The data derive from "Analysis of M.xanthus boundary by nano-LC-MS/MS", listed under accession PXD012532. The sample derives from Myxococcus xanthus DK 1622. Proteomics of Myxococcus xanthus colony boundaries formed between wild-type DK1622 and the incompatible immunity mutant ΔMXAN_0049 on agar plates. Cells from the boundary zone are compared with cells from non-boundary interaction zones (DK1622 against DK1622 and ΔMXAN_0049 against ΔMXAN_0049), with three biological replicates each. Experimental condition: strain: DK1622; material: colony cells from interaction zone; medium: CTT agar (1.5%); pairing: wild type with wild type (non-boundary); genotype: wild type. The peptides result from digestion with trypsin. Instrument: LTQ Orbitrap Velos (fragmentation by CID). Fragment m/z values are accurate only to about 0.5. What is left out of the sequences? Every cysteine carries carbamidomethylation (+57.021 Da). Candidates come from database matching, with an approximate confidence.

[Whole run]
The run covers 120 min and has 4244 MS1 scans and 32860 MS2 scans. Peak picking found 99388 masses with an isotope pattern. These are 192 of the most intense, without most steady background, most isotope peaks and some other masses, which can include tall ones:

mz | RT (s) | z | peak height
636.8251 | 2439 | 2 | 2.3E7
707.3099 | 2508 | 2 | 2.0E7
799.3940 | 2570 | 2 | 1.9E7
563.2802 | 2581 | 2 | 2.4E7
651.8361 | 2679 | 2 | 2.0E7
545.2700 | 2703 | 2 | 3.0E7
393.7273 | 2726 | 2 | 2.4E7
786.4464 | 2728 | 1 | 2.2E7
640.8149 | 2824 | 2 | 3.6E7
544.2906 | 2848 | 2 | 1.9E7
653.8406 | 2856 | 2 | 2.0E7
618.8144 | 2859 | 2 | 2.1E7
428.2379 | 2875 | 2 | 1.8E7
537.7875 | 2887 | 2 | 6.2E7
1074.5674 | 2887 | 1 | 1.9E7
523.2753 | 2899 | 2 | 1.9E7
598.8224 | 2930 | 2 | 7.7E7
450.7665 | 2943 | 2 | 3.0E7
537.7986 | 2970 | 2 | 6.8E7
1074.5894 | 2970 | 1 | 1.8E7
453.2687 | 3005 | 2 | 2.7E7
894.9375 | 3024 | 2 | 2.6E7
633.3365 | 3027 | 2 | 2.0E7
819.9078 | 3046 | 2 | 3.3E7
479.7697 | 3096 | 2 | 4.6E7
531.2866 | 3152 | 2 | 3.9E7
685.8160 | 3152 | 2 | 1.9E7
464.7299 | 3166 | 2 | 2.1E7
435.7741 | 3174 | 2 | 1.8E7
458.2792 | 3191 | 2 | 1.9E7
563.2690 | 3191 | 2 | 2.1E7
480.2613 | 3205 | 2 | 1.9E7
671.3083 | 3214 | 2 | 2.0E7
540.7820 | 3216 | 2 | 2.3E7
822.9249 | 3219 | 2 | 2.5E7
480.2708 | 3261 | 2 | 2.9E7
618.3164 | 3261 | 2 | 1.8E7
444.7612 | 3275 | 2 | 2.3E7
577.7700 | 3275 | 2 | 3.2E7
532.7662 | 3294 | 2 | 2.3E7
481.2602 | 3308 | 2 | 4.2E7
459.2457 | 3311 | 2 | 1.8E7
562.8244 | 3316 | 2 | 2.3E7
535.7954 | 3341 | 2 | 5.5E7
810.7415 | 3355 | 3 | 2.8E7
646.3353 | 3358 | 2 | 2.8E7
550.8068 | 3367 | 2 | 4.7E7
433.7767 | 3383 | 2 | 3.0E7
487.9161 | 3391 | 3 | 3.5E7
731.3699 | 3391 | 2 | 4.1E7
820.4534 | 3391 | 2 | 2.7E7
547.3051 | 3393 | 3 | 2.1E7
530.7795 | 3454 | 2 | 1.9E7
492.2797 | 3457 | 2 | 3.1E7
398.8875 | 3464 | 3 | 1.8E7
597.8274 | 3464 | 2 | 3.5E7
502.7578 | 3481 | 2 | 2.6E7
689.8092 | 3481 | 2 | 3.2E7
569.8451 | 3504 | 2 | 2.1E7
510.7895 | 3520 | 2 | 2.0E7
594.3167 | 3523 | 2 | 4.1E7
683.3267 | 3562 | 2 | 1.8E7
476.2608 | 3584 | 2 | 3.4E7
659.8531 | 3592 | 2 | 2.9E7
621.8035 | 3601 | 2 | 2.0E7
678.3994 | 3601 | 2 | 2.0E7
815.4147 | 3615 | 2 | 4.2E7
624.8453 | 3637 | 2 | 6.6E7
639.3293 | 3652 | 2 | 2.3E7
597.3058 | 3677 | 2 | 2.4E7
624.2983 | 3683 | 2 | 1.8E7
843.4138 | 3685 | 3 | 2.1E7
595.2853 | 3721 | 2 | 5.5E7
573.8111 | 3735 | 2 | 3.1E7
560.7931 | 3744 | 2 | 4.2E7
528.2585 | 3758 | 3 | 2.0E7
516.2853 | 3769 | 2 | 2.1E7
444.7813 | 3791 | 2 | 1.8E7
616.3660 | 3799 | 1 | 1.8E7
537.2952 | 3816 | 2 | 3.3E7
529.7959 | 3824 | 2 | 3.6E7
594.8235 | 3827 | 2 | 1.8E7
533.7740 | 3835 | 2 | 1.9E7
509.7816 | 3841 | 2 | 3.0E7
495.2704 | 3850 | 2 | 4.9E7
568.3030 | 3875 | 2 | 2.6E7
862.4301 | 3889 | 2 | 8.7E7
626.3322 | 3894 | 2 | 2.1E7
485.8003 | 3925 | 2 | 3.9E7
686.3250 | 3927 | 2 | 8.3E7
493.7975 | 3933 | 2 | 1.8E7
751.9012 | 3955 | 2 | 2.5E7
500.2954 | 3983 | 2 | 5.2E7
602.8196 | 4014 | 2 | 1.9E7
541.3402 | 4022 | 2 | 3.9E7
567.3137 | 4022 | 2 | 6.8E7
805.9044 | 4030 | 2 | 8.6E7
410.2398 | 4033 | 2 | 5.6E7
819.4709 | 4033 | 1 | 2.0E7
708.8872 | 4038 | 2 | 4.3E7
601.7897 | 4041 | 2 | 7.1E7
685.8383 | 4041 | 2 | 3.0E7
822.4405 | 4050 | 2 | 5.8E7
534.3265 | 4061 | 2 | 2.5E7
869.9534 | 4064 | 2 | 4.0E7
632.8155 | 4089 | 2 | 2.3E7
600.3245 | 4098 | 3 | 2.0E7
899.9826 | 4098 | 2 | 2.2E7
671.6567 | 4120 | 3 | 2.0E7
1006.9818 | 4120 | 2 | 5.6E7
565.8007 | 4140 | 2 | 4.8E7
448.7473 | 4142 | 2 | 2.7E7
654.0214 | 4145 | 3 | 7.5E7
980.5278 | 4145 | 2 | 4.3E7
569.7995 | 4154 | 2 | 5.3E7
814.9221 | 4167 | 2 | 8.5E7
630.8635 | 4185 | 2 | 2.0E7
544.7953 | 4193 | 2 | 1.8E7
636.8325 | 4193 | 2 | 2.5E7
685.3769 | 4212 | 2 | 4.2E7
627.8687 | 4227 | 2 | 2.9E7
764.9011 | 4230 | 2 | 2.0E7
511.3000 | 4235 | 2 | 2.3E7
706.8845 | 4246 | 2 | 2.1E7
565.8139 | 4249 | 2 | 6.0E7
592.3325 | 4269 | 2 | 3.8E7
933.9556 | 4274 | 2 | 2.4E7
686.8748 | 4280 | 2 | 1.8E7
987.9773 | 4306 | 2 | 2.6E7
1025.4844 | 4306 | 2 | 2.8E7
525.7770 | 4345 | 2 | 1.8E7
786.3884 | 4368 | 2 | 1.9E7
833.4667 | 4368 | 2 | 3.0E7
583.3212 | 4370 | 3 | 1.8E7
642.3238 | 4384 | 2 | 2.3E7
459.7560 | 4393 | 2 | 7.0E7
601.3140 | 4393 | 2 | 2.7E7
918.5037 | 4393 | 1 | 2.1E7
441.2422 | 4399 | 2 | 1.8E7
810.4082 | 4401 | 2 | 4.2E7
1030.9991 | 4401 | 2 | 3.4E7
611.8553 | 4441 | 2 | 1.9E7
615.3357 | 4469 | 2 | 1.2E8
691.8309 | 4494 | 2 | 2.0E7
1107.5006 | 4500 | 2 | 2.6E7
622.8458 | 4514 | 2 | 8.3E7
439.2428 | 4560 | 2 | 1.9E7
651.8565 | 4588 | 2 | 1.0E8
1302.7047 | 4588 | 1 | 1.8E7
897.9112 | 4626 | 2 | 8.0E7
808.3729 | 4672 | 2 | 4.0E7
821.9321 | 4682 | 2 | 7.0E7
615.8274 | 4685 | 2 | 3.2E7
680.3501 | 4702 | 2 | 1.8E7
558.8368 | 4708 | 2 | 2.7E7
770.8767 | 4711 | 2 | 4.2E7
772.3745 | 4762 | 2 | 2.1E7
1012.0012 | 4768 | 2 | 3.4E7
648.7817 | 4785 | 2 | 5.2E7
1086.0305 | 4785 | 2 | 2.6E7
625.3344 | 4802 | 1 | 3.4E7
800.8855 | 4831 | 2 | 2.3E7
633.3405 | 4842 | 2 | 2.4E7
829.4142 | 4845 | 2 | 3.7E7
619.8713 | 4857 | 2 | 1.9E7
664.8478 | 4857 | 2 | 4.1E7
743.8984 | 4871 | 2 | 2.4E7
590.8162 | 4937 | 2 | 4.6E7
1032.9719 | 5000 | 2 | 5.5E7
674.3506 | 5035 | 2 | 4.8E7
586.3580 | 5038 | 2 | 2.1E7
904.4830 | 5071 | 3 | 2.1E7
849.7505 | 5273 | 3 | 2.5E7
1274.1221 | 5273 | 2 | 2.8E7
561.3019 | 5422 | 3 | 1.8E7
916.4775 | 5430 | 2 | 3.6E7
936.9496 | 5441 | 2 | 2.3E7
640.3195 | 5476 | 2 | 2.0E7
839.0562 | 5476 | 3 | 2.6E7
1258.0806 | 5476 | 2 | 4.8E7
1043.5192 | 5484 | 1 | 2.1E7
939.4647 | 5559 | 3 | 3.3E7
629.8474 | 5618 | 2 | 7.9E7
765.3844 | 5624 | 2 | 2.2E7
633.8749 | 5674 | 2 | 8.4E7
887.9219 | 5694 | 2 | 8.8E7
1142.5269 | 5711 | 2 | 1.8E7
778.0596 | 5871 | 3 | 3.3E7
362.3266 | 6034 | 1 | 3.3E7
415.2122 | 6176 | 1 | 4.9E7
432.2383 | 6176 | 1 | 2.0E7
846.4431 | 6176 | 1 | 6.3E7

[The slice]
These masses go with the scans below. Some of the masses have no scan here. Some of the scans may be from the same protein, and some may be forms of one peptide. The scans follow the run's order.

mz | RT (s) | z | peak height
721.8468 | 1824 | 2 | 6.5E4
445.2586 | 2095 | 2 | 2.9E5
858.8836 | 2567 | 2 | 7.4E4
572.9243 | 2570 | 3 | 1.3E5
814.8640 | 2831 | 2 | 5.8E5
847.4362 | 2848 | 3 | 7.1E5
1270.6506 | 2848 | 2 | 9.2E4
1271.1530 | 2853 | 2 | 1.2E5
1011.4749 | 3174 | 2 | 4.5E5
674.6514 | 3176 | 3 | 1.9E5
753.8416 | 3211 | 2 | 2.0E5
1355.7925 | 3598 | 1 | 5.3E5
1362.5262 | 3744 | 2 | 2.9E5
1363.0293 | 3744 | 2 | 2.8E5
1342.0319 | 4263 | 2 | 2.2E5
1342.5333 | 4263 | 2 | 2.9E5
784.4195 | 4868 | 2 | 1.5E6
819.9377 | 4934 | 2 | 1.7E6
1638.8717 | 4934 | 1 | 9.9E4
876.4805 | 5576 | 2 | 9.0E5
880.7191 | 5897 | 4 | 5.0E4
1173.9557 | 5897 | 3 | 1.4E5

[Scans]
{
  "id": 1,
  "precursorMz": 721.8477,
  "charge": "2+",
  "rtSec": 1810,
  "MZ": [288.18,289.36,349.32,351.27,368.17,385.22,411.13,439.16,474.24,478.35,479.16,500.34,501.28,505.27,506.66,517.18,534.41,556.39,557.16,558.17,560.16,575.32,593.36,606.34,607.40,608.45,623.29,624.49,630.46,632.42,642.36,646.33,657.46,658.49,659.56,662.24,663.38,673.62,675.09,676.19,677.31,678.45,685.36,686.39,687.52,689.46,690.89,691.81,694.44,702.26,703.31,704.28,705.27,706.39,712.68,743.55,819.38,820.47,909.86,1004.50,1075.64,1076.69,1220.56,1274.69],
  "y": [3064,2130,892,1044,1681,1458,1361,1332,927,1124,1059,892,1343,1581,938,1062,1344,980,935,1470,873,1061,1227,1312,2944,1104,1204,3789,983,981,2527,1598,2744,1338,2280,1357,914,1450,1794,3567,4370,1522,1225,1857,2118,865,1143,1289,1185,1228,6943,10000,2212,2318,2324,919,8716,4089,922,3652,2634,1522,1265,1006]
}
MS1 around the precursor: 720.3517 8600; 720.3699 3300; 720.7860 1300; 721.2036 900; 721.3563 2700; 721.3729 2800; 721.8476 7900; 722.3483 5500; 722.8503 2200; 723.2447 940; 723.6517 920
Top candidate: PAAQAGQPTSTEER 0.99
From: Lipoprotein (MXAN_4900, Q1D2R6)
Peak identities: b8-NH3+ or y6-H2O+ 704.28; y7+ 819.38; b8-H2O+ 703.31; y7+ M+1 820.47; b7+ 624.49; y9+ 1004.50; b7-NH3+ 607.40; y10+ 1075.64; b4+ 368.17; y10+ M+1 1076.69; y13++ 673.62; y4+ 534.41; b5+ 439.16; b7-H2O+ 606.34; b6-H2O+ 478.35; b7-NH3+ M+1 608.45; y4-NH3+ 517.18; b4-NH3+ 351.27; y12+ 1274.69; y8++ 474.24

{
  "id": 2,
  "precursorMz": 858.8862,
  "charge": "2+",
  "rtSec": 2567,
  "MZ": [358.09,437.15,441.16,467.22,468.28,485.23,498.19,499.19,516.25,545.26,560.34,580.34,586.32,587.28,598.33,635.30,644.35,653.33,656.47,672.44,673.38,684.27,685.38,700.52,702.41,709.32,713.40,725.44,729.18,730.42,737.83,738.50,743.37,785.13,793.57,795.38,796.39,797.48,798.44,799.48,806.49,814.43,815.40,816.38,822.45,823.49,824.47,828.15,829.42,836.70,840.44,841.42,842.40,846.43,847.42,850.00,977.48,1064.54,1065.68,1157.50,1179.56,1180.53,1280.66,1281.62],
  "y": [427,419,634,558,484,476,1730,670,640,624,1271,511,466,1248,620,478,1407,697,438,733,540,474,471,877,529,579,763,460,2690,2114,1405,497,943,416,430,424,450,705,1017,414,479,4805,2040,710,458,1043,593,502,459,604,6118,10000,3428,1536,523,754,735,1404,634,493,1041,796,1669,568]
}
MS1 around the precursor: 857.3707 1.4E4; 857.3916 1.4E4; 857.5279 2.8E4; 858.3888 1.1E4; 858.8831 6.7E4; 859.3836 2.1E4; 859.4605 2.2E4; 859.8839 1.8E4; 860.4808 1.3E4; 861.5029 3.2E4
Top candidate: IEGHTDSMGNDASNLR 0.99
From: OmpA domain protein (MXAN_5194, Q1D1X6)
Peak identities: y12+ 1280.66; y8+ 846.43; y14++ 737.83; y10+ 1064.54; y5+ 560.34; y11+ 1179.56; y13-H2O++ 700.52; y11+ M+1 1180.53; precursor-H2O++ 850.00; y9+ 977.48; b6+ 653.33; y10+ M+1 1065.68; y13++ 709.32; y12+ M+1 1281.62; y8+ M+1 847.42; b11+ 1157.50; b6-H2O+ 635.30; y8-NH3+ 829.42; b4+ 437.15

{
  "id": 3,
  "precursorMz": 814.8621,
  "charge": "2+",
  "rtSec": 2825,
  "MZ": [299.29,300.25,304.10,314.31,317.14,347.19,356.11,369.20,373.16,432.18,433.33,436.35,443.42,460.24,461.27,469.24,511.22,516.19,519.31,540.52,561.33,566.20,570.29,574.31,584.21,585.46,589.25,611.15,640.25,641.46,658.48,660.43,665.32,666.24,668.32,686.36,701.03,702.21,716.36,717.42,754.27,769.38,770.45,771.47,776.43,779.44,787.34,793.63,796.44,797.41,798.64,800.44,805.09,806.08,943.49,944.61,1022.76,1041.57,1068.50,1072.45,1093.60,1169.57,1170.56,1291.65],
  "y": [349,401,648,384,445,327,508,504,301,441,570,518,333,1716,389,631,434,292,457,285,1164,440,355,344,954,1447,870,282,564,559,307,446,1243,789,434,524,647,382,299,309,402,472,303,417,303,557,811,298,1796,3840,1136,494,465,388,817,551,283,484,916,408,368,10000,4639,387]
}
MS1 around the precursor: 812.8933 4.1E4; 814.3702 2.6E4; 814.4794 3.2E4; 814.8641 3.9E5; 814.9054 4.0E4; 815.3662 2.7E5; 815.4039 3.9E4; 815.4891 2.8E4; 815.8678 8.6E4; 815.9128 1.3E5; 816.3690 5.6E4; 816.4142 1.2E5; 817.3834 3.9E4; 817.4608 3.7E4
Top candidate: LDACPEEPGVQEER 0.99
From: OmpA domain protein (MXAN_5194, Q1D1X6)
Peak identities: y10+ 1169.57; y10+ M+1 1170.56; b7-H2O+ or y7-NH3+ 797.41; y7-H2O+ 796.44; b4+ 460.24; y10++ 585.46; y11++ 665.32; y4+ 561.33; b10+ 1068.50; y8+ 943.49; a7+ 787.34; y2+ 304.10; y3+ 433.33; y8+ M+1 944.61; b6+ 686.36; y5+ 660.43; a4+ 432.18; b6-H2O+ 668.32; y9+ 1072.45; b3+ 300.25; b4+ M+1 461.27; y6+ 717.42

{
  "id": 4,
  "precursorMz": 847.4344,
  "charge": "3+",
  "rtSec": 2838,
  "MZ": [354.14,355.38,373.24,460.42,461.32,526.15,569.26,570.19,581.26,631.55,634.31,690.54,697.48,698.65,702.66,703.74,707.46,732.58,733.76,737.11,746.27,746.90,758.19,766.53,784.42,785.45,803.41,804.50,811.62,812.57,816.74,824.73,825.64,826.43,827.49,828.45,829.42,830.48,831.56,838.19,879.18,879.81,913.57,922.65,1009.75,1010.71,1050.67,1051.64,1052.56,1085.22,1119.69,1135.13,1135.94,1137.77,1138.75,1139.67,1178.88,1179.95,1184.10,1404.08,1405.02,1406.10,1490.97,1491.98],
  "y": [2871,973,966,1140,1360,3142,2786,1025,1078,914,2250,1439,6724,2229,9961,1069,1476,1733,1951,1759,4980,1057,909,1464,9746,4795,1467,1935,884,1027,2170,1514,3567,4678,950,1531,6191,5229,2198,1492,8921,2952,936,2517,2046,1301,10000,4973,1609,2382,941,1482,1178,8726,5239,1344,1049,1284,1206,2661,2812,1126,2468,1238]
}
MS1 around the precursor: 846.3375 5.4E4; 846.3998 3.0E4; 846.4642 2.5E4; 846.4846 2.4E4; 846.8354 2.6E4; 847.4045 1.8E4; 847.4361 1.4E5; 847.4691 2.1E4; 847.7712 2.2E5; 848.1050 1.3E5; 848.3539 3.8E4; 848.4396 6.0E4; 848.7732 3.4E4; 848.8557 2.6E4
Top candidate: DRPEASQPQQPQQPQQPQVVVR 0.99
From: OmpA domain protein (MXAN_5194, Q1D1X6)
Peak identities: y9+ 1050.67; y12++ 702.66; b7+ 784.42; y15++ 879.18; b10+ 1137.77; y6+ 697.48; b10+ M+1 1138.75; b13++ 746.27; y9+ M+1 1051.64; b7+ M+1 785.45; y7+ 825.64; y9++ 526.15; b5+ 569.26; b16++ 922.65; b13+ 1490.97; y6+ M+1 698.65; b9+ 1009.75; b13-H2O++ 737.11; y20++ 1135.13; y13++ or b7-H2O+ 766.53; b9+ M+1 1010.71; b13+ M+1 1491.98; y10+ 1178.88; b5+ M+1 570.19; y3+ 373.24; b10-H2O+ 1119.69; b16-H2O++ 913.57

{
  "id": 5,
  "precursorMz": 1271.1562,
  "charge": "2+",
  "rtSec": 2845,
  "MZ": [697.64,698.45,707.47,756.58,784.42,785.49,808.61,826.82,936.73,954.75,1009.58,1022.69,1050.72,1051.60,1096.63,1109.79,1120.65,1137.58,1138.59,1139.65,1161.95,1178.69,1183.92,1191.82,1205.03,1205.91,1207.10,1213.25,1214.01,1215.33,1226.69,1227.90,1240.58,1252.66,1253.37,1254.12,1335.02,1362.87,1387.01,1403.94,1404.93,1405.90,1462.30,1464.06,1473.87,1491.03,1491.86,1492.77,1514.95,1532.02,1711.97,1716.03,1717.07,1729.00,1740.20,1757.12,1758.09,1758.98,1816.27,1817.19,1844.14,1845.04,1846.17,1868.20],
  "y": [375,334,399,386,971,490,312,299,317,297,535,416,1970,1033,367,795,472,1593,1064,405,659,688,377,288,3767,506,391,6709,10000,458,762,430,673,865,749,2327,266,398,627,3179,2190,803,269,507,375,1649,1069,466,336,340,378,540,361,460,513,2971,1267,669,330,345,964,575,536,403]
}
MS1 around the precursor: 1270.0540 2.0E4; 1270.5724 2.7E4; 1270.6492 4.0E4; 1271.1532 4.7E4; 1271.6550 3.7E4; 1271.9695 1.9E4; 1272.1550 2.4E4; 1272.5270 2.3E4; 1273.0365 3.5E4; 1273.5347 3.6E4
Top candidate: DRPEASQPQQPQQPQQPQVVVR as its M+1 isotope 0.90
From: OmpA domain protein (MXAN_5194, Q1D1X6)
Peak identities: y21++ 1213.25; y12+ 1403.94; y15+ 1757.12; y12+ M+1 1404.93; y9+ 1050.72; b13+ 1491.03; b10+ 1137.58; y15+ M+1 1758.09; b13+ M+1 1491.86; b10+ M+1 1138.59; y9+ M+1 1051.60; b7+ 784.42; b16+ 1844.14; a10+ 1109.79; y10+ 1178.69; y12-NH3+ 1387.01; b16+ M+1 1845.04; b15+ 1716.03; b9+ 1009.58; b7+ M+1 785.49; b10-NH3+ 1120.65; y16-NH3+ 1868.20; b12+ 1362.87; a7+ 756.58; y6+ 697.64; b13-NH3+ 1473.87; b15+ M+1 1717.07; y13+ 1532.02; y13-NH3+ 1514.95; y8-NH3+ 936.73; y7-NH3+ 808.61

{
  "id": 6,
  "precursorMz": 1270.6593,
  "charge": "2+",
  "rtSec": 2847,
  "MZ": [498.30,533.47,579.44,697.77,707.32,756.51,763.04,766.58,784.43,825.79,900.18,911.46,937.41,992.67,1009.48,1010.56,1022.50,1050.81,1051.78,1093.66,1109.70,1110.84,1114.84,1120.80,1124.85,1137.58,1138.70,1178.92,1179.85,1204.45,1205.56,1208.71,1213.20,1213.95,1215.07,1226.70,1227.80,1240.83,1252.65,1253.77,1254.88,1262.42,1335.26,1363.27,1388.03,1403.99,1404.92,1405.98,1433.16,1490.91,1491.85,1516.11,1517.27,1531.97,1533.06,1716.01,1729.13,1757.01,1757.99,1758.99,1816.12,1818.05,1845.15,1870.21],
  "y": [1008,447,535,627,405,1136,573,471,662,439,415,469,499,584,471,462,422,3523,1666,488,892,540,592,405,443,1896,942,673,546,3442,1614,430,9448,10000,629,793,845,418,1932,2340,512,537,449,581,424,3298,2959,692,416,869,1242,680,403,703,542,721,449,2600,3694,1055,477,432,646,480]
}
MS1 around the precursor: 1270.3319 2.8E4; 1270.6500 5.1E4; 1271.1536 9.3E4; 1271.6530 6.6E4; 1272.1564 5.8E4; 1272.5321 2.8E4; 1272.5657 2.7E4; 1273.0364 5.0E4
Same neutral mass as scan 4, in a different charge state and at about the same time. Recurring here: scan 4's b7+, b9+, b10+, b13+, y6+, y7+, y9+ and y10+.
Top candidate: DRPEASQPQQPQQPQQPQVVVR 0.90
From: OmpA domain protein (MXAN_5194, Q1D1X6)
Peak identities: y21++ 1213.20; y9+ 1050.81; y21-H2O++ 1204.45; y12+ 1403.99; y12+ M+1 1404.92; y15+ 1757.01; b10+ 1137.58; y9+ M+1 1051.78; a7+ 756.51; b4+ 498.30; b10+ M+1 1138.70; a10+ 1109.70; b13+ 1490.91; b15+ 1716.01; y13+ 1531.97; y10+ 1178.92; b7+ 784.43; y6+ 697.77; b9-NH3+ 992.67; y10+ M+1 1179.85; y13+ M+1 1533.06; a16+ 1816.12; b9+ 1009.48; y7+ 825.79; b10-NH3+ 1120.80

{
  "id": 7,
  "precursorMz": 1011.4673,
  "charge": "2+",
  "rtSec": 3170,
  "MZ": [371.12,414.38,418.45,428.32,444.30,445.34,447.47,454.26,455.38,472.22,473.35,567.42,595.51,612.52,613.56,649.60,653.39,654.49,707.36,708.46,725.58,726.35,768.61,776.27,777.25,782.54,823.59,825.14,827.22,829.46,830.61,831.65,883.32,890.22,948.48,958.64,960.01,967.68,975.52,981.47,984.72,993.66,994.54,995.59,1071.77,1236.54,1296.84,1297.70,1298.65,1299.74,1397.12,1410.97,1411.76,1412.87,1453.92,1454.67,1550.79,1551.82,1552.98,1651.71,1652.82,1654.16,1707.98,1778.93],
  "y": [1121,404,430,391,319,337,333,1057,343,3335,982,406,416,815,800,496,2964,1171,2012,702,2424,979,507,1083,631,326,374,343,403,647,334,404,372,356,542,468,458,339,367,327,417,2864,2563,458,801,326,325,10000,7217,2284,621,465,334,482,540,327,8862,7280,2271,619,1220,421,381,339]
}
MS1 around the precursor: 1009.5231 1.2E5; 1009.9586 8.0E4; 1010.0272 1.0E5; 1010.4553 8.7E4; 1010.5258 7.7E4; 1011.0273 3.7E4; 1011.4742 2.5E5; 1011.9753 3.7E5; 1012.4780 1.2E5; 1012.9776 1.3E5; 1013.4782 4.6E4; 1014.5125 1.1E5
Top candidate: CPLTPGVPENQGCPAEAPK 0.99
From: OmpA domain protein (MXAN_5194, Q1D1X6)
Peak identities: y12+ 1297.70; y15+ 1550.79; y15+ M+1 1551.82; y12+ M+1 1298.65; b4+ 472.22; b7+ 725.58; b7-H2O+ 707.36; b3+ 371.12; y15++ 776.27; b4-H2O+ 454.26; b4+ M+1 473.35; y6+ 612.52; y10+ 1071.77; b7-H2O+ M+1 708.46; y8+ 829.46; y16+ 1651.71; y14+ 1453.92; y12++ 649.60; y6-NH3+ 595.51; b16+ 1707.98; b4-H2O+ M+1 455.38; b17+ 1778.93; y8+ M+1 830.61

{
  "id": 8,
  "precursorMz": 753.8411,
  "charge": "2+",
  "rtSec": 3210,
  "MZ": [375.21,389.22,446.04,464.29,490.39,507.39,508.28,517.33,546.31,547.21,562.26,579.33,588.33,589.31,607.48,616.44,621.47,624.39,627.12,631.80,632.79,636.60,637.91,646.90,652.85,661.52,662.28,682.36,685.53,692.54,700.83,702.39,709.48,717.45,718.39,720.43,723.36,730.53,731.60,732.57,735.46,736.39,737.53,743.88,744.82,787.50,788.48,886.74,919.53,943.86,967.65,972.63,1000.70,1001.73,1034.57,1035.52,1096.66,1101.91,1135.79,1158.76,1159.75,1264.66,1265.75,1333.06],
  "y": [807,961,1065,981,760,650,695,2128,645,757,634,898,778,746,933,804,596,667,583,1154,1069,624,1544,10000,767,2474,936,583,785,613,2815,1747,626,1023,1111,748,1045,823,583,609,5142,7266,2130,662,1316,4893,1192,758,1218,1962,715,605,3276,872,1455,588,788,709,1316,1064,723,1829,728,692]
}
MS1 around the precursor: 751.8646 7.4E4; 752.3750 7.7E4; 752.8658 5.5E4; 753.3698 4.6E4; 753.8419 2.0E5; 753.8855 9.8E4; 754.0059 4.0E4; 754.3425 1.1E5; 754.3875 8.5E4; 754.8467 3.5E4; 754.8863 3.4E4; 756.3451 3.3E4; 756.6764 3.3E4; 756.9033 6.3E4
Top candidate: IEETDSDGDGILDK 0.90
From: OmpA domain protein (MXAN_5194, Q1D1X6)
Peak identities: y12+ 1264.66; y10+ 1034.57; precursor-H2O++ 744.82; y9+ 919.53; y7+ 717.45; y3+ 375.21; b5+ 588.33; y12+ M+1 1265.75; y10+ M+1 1035.52

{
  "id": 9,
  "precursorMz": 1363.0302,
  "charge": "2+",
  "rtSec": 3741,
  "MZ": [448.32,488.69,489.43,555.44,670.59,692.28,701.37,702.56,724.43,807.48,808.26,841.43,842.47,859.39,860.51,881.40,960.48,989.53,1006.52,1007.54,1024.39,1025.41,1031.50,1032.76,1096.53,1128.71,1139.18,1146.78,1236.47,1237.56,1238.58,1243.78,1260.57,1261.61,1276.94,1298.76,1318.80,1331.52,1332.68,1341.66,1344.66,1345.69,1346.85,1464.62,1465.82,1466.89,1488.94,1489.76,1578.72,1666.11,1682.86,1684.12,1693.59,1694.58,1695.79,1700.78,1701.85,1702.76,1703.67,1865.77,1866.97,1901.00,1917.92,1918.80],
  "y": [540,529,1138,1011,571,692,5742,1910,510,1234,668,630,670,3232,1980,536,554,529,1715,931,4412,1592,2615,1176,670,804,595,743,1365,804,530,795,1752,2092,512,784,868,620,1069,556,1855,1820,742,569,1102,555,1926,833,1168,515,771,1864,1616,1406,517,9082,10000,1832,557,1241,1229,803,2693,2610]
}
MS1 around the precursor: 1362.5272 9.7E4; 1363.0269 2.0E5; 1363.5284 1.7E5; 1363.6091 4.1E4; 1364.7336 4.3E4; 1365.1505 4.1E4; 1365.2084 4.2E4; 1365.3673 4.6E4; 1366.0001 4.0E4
Top candidate: DGFQDEDGCPDLDNDGDGTPDVQDK as its M+1 isotope 0.98
From: OmpA domain protein (MXAN_5194, Q1D1X6)
Peak identities: y16+ M+1 1701.85; y16+ 1700.78; y6+ 701.37; b9+ 1024.39; y8+ 859.39; y18+ 1917.92; y10+ 1031.50; y18+ M+1 1918.80; y8+ M+1 860.51; y6+ M+1 702.56; y12+ 1260.57; b9-H2O+ 1006.52; b15+ 1693.59; b9+ M+1 1025.41; b15+ M+1 1694.58; b11+ 1236.47; b17+ 1865.77; b7+ 807.48; b14+ 1578.72; y4+ 489.43; b9-H2O+ M+1 1007.54; b11+ M+1 1237.56; y16-H2O+ 1682.86; b6+ 692.28; y8-NH3+ 842.47; y8-H2O+ 841.43; b12-H2O+ 1331.52; y21++ 1139.18; b13+ 1464.62; b4+ 448.32

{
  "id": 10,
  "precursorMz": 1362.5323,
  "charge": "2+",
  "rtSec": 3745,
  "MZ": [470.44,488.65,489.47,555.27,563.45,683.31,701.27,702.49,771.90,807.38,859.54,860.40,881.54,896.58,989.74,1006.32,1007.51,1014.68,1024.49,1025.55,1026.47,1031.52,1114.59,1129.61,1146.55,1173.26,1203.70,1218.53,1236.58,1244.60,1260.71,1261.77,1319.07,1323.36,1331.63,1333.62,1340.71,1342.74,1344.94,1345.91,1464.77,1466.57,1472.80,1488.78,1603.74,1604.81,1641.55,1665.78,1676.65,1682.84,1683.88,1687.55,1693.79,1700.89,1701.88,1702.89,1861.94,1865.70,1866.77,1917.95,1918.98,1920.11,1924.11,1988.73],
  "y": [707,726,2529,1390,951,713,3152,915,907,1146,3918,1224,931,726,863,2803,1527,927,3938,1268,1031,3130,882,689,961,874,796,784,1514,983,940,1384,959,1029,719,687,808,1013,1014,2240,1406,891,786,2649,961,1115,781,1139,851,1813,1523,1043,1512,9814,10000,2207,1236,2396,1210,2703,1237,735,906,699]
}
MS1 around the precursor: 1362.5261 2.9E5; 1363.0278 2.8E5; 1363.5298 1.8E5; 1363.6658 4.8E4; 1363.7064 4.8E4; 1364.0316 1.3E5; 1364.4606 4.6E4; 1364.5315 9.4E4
Top candidate: DGFQDEDGCPDLDNDGDGTPDVQDK 0.90
From: OmpA domain protein (MXAN_5194, Q1D1X6)
Peak identities: y16+ M+1 1701.88; y16+ 1700.89; b9+ 1024.49; y8+ 859.54; y10+ 1031.52; b9-H2O+ 1006.32; y18+ 1917.95; y14+ 1488.78; y4+ 489.47; b17+ 1865.70; y16-H2O+ 1682.84; b11+ 1236.58; b15+ 1693.79; b13+ 1464.77; b9+ M+1 1025.55; y18+ M+1 1918.98; y8+ M+1 860.40; b17+ M+1 1866.77; b7+ 807.38; a15+ 1665.78; y15+ M+1 1604.81; y11+ 1146.55; y15+ 1603.74; b5+ 563.45; y12+ 1260.71; y10-NH3+ 1014.68; b15-NH3+ 1676.65; b11-H2O+ 1218.53; b12-H2O+ 1331.63; y11-NH3+ 1129.61

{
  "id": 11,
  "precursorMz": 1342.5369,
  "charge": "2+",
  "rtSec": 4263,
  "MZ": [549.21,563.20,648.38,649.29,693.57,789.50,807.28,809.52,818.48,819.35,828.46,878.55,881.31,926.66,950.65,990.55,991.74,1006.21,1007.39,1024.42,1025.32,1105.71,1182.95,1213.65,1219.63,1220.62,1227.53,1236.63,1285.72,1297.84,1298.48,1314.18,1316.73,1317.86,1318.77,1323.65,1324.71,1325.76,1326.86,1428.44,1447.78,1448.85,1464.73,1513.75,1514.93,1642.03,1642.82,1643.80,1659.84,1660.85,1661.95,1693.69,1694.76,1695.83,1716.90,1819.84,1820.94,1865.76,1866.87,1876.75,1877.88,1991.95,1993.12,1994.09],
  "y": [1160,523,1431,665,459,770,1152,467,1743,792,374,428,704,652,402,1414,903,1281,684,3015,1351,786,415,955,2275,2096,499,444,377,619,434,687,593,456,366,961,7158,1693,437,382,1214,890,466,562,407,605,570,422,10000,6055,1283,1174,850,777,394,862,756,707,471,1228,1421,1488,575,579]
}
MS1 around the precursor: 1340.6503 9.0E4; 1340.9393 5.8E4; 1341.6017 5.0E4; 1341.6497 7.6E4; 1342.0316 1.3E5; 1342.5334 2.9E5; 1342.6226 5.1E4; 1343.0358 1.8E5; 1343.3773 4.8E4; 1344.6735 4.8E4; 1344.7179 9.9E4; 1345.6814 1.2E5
Top candidate: DGFQDEDGCPDLDNDGDGIVDTADK as its M+1 isotope 0.98
From: OmpA domain protein (MXAN_5194, Q1D1X6)
Peak identities: y16+ 1659.84; y16+ M+1 1660.85; b9+ 1024.42; y12+ 1219.63; y12+ M+1 1220.62; y8+ 818.48; y19+ 1991.95; y6+ 648.38; y18+ M+1 1877.88; y10+ 990.55; b9+ M+1 1025.32; y18+ 1876.75; y14+ 1447.78; b15+ 1693.69; y5+ 549.21; b7+ 807.28; y10+ M+1 991.74; y14+ M+1 1448.85; y17+ 1819.84; b15+ M+1 1694.76; y8+ M+1 819.35; y11+ 1105.71; y17+ M+1 1820.94; b17+ 1865.76; y6+ M+1 649.29; y13-H2O+ 1316.73; y19+ M+1 1993.12; b5+ 563.20; b17+ M+1 1866.87; b13+ 1464.73; y13-H2O+ M+1 1317.86; b11+ 1236.63

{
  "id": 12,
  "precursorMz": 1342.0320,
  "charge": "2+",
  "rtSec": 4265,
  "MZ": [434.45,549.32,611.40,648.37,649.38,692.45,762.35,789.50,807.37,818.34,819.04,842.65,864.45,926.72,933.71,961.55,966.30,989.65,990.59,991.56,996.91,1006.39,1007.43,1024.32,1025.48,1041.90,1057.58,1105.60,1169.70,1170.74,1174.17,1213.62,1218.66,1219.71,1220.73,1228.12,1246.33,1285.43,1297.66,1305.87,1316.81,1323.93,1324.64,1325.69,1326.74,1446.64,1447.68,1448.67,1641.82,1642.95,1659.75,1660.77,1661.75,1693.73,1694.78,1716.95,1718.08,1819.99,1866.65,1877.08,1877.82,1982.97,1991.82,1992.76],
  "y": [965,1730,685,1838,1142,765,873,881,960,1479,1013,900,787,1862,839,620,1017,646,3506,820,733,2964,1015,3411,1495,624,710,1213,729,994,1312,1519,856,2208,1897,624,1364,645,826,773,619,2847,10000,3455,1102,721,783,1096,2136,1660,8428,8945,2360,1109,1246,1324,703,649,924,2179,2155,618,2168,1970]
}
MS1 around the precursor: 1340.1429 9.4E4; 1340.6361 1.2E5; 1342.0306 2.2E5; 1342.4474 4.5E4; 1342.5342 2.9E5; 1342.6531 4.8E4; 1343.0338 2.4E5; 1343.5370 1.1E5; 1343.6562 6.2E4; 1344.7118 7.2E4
Top candidate: DGFQDEDGCPDLDNDGDGIVDTADK 0.99
From: OmpA domain protein (MXAN_5194, Q1D1X6)
Peak identities: y16+ M+1 1660.77; y16+ 1659.75; y10+ 990.59; b9+ 1024.32; b9-H2O+ 1006.39; y12+ 1219.71; y18+ 1877.08; y19+ 1991.82; y16-H2O+ 1641.82; y19+ M+1 1992.76; y12+ M+1 1220.73; y6+ 648.37; y5+ 549.32; y16-H2O+ M+1 1642.95; b9+ M+1 1025.48; y8+ 818.34; b15+ M+1 1694.78; y11+ 1105.60; b15+ 1693.73; y4+ 434.45; b7+ 807.37; b7-H2O+ 789.50; y9+ 933.71; y10+ M+1 991.56; b8+ 864.45; b6+ 692.45; y19++ 996.91; b13-H2O+ 1446.64; y17+ 1819.99; y13-H2O+ 1316.81

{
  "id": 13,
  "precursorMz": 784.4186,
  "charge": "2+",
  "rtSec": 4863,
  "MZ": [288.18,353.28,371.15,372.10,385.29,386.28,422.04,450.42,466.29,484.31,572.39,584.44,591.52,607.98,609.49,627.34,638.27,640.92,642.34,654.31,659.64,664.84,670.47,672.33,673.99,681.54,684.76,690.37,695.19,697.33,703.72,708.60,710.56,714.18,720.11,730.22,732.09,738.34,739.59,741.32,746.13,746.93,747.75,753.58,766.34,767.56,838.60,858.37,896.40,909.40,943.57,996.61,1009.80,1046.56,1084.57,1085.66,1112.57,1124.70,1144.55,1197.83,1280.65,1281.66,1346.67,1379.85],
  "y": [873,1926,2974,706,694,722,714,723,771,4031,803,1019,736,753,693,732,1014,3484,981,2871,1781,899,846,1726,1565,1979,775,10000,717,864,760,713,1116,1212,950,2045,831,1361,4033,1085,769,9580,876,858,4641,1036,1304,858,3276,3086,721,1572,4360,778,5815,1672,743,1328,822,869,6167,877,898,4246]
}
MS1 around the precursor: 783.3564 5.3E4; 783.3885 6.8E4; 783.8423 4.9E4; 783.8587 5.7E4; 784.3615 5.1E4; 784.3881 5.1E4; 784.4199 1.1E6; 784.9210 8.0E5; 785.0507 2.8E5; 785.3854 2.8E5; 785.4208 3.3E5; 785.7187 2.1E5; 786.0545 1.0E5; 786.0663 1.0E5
Top candidate: ELQLPEQASQGVVLG 0.99
From: Lipoprotein (MXAN_4900, Q1D2R6)
Peak identities: b12+ 1280.65; y11+ 1084.57; b13+ 1379.85; b4+ 484.31; b8+ 909.40; b3+ 371.15; y8+ 730.22; b3-H2O+ 353.28; y7+ 659.64; y11+ M+1 1085.66; b9+ 996.61; b10+ 1124.70; b7+ 838.60; b6+ 710.56; y7-NH3+ 642.34; b12+ M+1 1281.66; y3+ 288.18; y12+ 1197.83; y9+ 858.37; y6+ 572.39; b4-H2O+ 466.29; b3+ M+1 372.10

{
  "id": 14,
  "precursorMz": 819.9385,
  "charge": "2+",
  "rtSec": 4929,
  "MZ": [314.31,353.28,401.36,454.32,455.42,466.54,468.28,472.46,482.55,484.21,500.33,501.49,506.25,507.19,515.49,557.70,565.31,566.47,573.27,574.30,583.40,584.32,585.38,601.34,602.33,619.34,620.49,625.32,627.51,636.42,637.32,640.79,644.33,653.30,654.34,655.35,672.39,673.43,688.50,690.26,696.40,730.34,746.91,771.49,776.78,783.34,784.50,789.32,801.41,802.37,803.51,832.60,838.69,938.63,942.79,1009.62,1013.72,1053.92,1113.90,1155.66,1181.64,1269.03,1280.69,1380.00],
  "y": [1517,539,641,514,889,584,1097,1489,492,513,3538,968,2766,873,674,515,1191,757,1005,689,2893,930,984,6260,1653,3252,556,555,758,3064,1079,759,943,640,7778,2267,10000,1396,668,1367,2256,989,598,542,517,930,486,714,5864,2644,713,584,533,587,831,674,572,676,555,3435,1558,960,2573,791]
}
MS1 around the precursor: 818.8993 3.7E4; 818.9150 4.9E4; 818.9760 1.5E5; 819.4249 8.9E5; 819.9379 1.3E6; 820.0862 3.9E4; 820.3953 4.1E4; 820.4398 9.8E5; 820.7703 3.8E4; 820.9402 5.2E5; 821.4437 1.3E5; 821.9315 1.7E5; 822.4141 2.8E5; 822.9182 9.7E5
Against scan 13, this peptide measures about 71.04 Da heavier. Shared peaks include scan 13's b4+ and b12+. Shifted by that mass: scan 13's y7+ to 730.34 (y8+ here), y8+ to 801.41 (y9+ here), y11+ to 1155.66 (y12+ here).
Top candidate: ELQLPEQASQGVVLGA 0.98
From: Lipoprotein (MXAN_4900, Q1D2R6)
Peak identities: y9+ 801.41; y12+ 1155.66; y9+ M+1 802.37; b12+ 1280.69; b11+ 1181.64; y8+ 730.34; y6+ 515.49; y7-H2O+ 625.32; b3-H2O+ 353.28; b4+ 484.21

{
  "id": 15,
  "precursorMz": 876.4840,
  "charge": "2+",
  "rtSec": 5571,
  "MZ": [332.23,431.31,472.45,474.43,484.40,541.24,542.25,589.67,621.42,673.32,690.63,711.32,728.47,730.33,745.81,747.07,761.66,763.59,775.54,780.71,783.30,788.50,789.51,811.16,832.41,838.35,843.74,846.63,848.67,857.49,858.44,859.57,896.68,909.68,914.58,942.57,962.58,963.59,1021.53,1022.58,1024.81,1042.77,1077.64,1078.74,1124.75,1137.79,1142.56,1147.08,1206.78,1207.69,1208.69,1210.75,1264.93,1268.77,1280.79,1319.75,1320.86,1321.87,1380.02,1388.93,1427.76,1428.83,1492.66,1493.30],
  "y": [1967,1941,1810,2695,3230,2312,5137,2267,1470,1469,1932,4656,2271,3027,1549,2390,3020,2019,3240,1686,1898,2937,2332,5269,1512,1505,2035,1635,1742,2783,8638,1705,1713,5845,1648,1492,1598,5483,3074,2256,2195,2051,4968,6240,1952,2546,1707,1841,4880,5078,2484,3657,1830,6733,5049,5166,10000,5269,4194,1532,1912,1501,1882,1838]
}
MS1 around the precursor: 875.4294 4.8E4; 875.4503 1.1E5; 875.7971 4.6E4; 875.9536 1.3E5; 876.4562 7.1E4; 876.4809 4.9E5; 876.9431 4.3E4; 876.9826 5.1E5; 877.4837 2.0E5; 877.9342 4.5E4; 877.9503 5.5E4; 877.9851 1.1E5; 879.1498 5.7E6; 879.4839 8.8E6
Compared with scan 14, the neutral mass is about 113.09 Da heavier. Recurring here: scan 14's b4+ and b12+. Shifted by that mass: scan 14's y8+ to 843.74 (y9+ here), y9+ to 914.58 (y10+ here), y12+ to 1268.77 (y13+ here).
Top candidate: ELQLPEQASQGVVLGAL 0.98
From: Lipoprotein (MXAN_4900, Q1D2R6)
Peak identities: y13+ 1268.77; b8+ 909.68; b12+ 1280.79; b4+ 484.40; y11+ 1042.77; y9+ 843.74; b10+ 1124.75; y5+ 472.45; y10-H2O+ 896.68; y10+ 914.58

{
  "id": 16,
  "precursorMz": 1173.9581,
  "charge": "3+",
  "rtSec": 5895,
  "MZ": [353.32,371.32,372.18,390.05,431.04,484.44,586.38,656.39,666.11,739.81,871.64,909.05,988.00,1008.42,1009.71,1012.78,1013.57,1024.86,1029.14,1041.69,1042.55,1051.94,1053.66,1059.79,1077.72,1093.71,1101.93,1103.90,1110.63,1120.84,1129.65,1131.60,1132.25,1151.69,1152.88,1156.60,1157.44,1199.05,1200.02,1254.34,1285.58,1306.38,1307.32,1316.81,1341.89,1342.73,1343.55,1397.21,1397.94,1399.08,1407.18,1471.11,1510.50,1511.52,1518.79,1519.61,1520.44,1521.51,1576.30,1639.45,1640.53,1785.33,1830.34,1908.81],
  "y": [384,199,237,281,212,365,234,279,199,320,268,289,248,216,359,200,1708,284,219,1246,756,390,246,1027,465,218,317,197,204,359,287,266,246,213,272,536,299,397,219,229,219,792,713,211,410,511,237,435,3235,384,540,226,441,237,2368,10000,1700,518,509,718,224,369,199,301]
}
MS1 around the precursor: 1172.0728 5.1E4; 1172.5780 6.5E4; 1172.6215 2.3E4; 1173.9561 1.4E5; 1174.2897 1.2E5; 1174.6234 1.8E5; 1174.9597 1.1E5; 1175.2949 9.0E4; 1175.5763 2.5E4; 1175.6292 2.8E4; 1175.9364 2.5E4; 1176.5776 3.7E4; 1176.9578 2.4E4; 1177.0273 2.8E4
Top candidate: ELQLPEQASQGVVLGALLTTRPQVMECLVDPK 0.90
From: Lipoprotein (MXAN_4900, Q1D2R6)
Peak identities: y28++ 1518.79; y24++ 1306.38; y25++ 1341.89; b3-H2O+ 353.32; b4+ 484.44; y20++ 1120.84; b22++ 1151.69; b3+ 371.32

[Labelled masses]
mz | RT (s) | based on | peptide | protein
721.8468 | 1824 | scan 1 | PAAQAGQPTSTEER | Lipoprotein (Q1D2R6)
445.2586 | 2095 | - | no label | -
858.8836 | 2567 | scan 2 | IEGHTDSMGNDASNLR | OmpA domain protein (Q1D1X6)
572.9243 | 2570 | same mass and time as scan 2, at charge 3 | IEGHTDSMGNDASNLR | OmpA domain protein (Q1D1X6)
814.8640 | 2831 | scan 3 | LDACPEEPGVQEER | OmpA domain protein (Q1D1X6)
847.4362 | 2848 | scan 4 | DRPEASQPQQPQQPQQPQVVVR | OmpA domain protein (Q1D1X6)
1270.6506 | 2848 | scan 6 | DRPEASQPQQPQQPQQPQVVVR | OmpA domain protein (Q1D1X6)
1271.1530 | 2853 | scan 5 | DRPEASQPQQPQQPQQPQVVVR as its M+1 isotope | OmpA domain protein (Q1D1X6)
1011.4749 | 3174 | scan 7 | CPLTPGVPENQGCPAEAPK | OmpA domain protein (Q1D1X6)
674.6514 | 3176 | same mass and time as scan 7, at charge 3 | CPLTPGVPENQGCPAEAPK | OmpA domain protein (Q1D1X6)
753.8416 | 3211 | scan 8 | IEETDSDGDGILDK | OmpA domain protein (Q1D1X6)
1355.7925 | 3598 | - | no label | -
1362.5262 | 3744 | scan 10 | DGFQDEDGCPDLDNDGDGTPDVQDK | OmpA domain protein (Q1D1X6)
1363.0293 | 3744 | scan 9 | DGFQDEDGCPDLDNDGDGTPDVQDK as its M+1 isotope | OmpA domain protein (Q1D1X6)
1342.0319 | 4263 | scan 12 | DGFQDEDGCPDLDNDGDGIVDTADK | OmpA domain protein (Q1D1X6)
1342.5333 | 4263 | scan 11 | DGFQDEDGCPDLDNDGDGIVDTADK as its M+1 isotope | OmpA domain protein (Q1D1X6)
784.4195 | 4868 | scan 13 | ELQLPEQASQGVVLG | Lipoprotein (Q1D2R6)
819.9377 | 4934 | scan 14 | ELQLPEQASQGVVLGA | Lipoprotein (Q1D2R6)
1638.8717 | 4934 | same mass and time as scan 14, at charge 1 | ELQLPEQASQGVVLGA | Lipoprotein (Q1D2R6)
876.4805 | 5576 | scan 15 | ELQLPEQASQGVVLGAL | Lipoprotein (Q1D2R6)
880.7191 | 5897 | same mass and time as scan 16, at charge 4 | ELQLPEQASQGVVLGALLTTRPQVMECLVDPK | Lipoprotein (Q1D2R6)
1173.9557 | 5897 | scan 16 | ELQLPEQASQGVVLGALLTTRPQVMECLVDPK | Lipoprotein (Q1D2R6)

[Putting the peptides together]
- Scans 1, 13, 14, 15 and 16: 5 peptides of Lipoprotein (MXAN_4900, Q1D2R6). These scans cover residues 22-35 and 53-84 of its 397 residues.
- Scans 2, 3, 4, 5, 6, 7, 8, 9, 10, 11 and 12: 7 peptides of OmpA domain protein (MXAN_5194, Q1D1X6). These scans cover residues 110-145, 182-200, 222-246, 284-308, 335-348 and 406-421 of its 476 residues.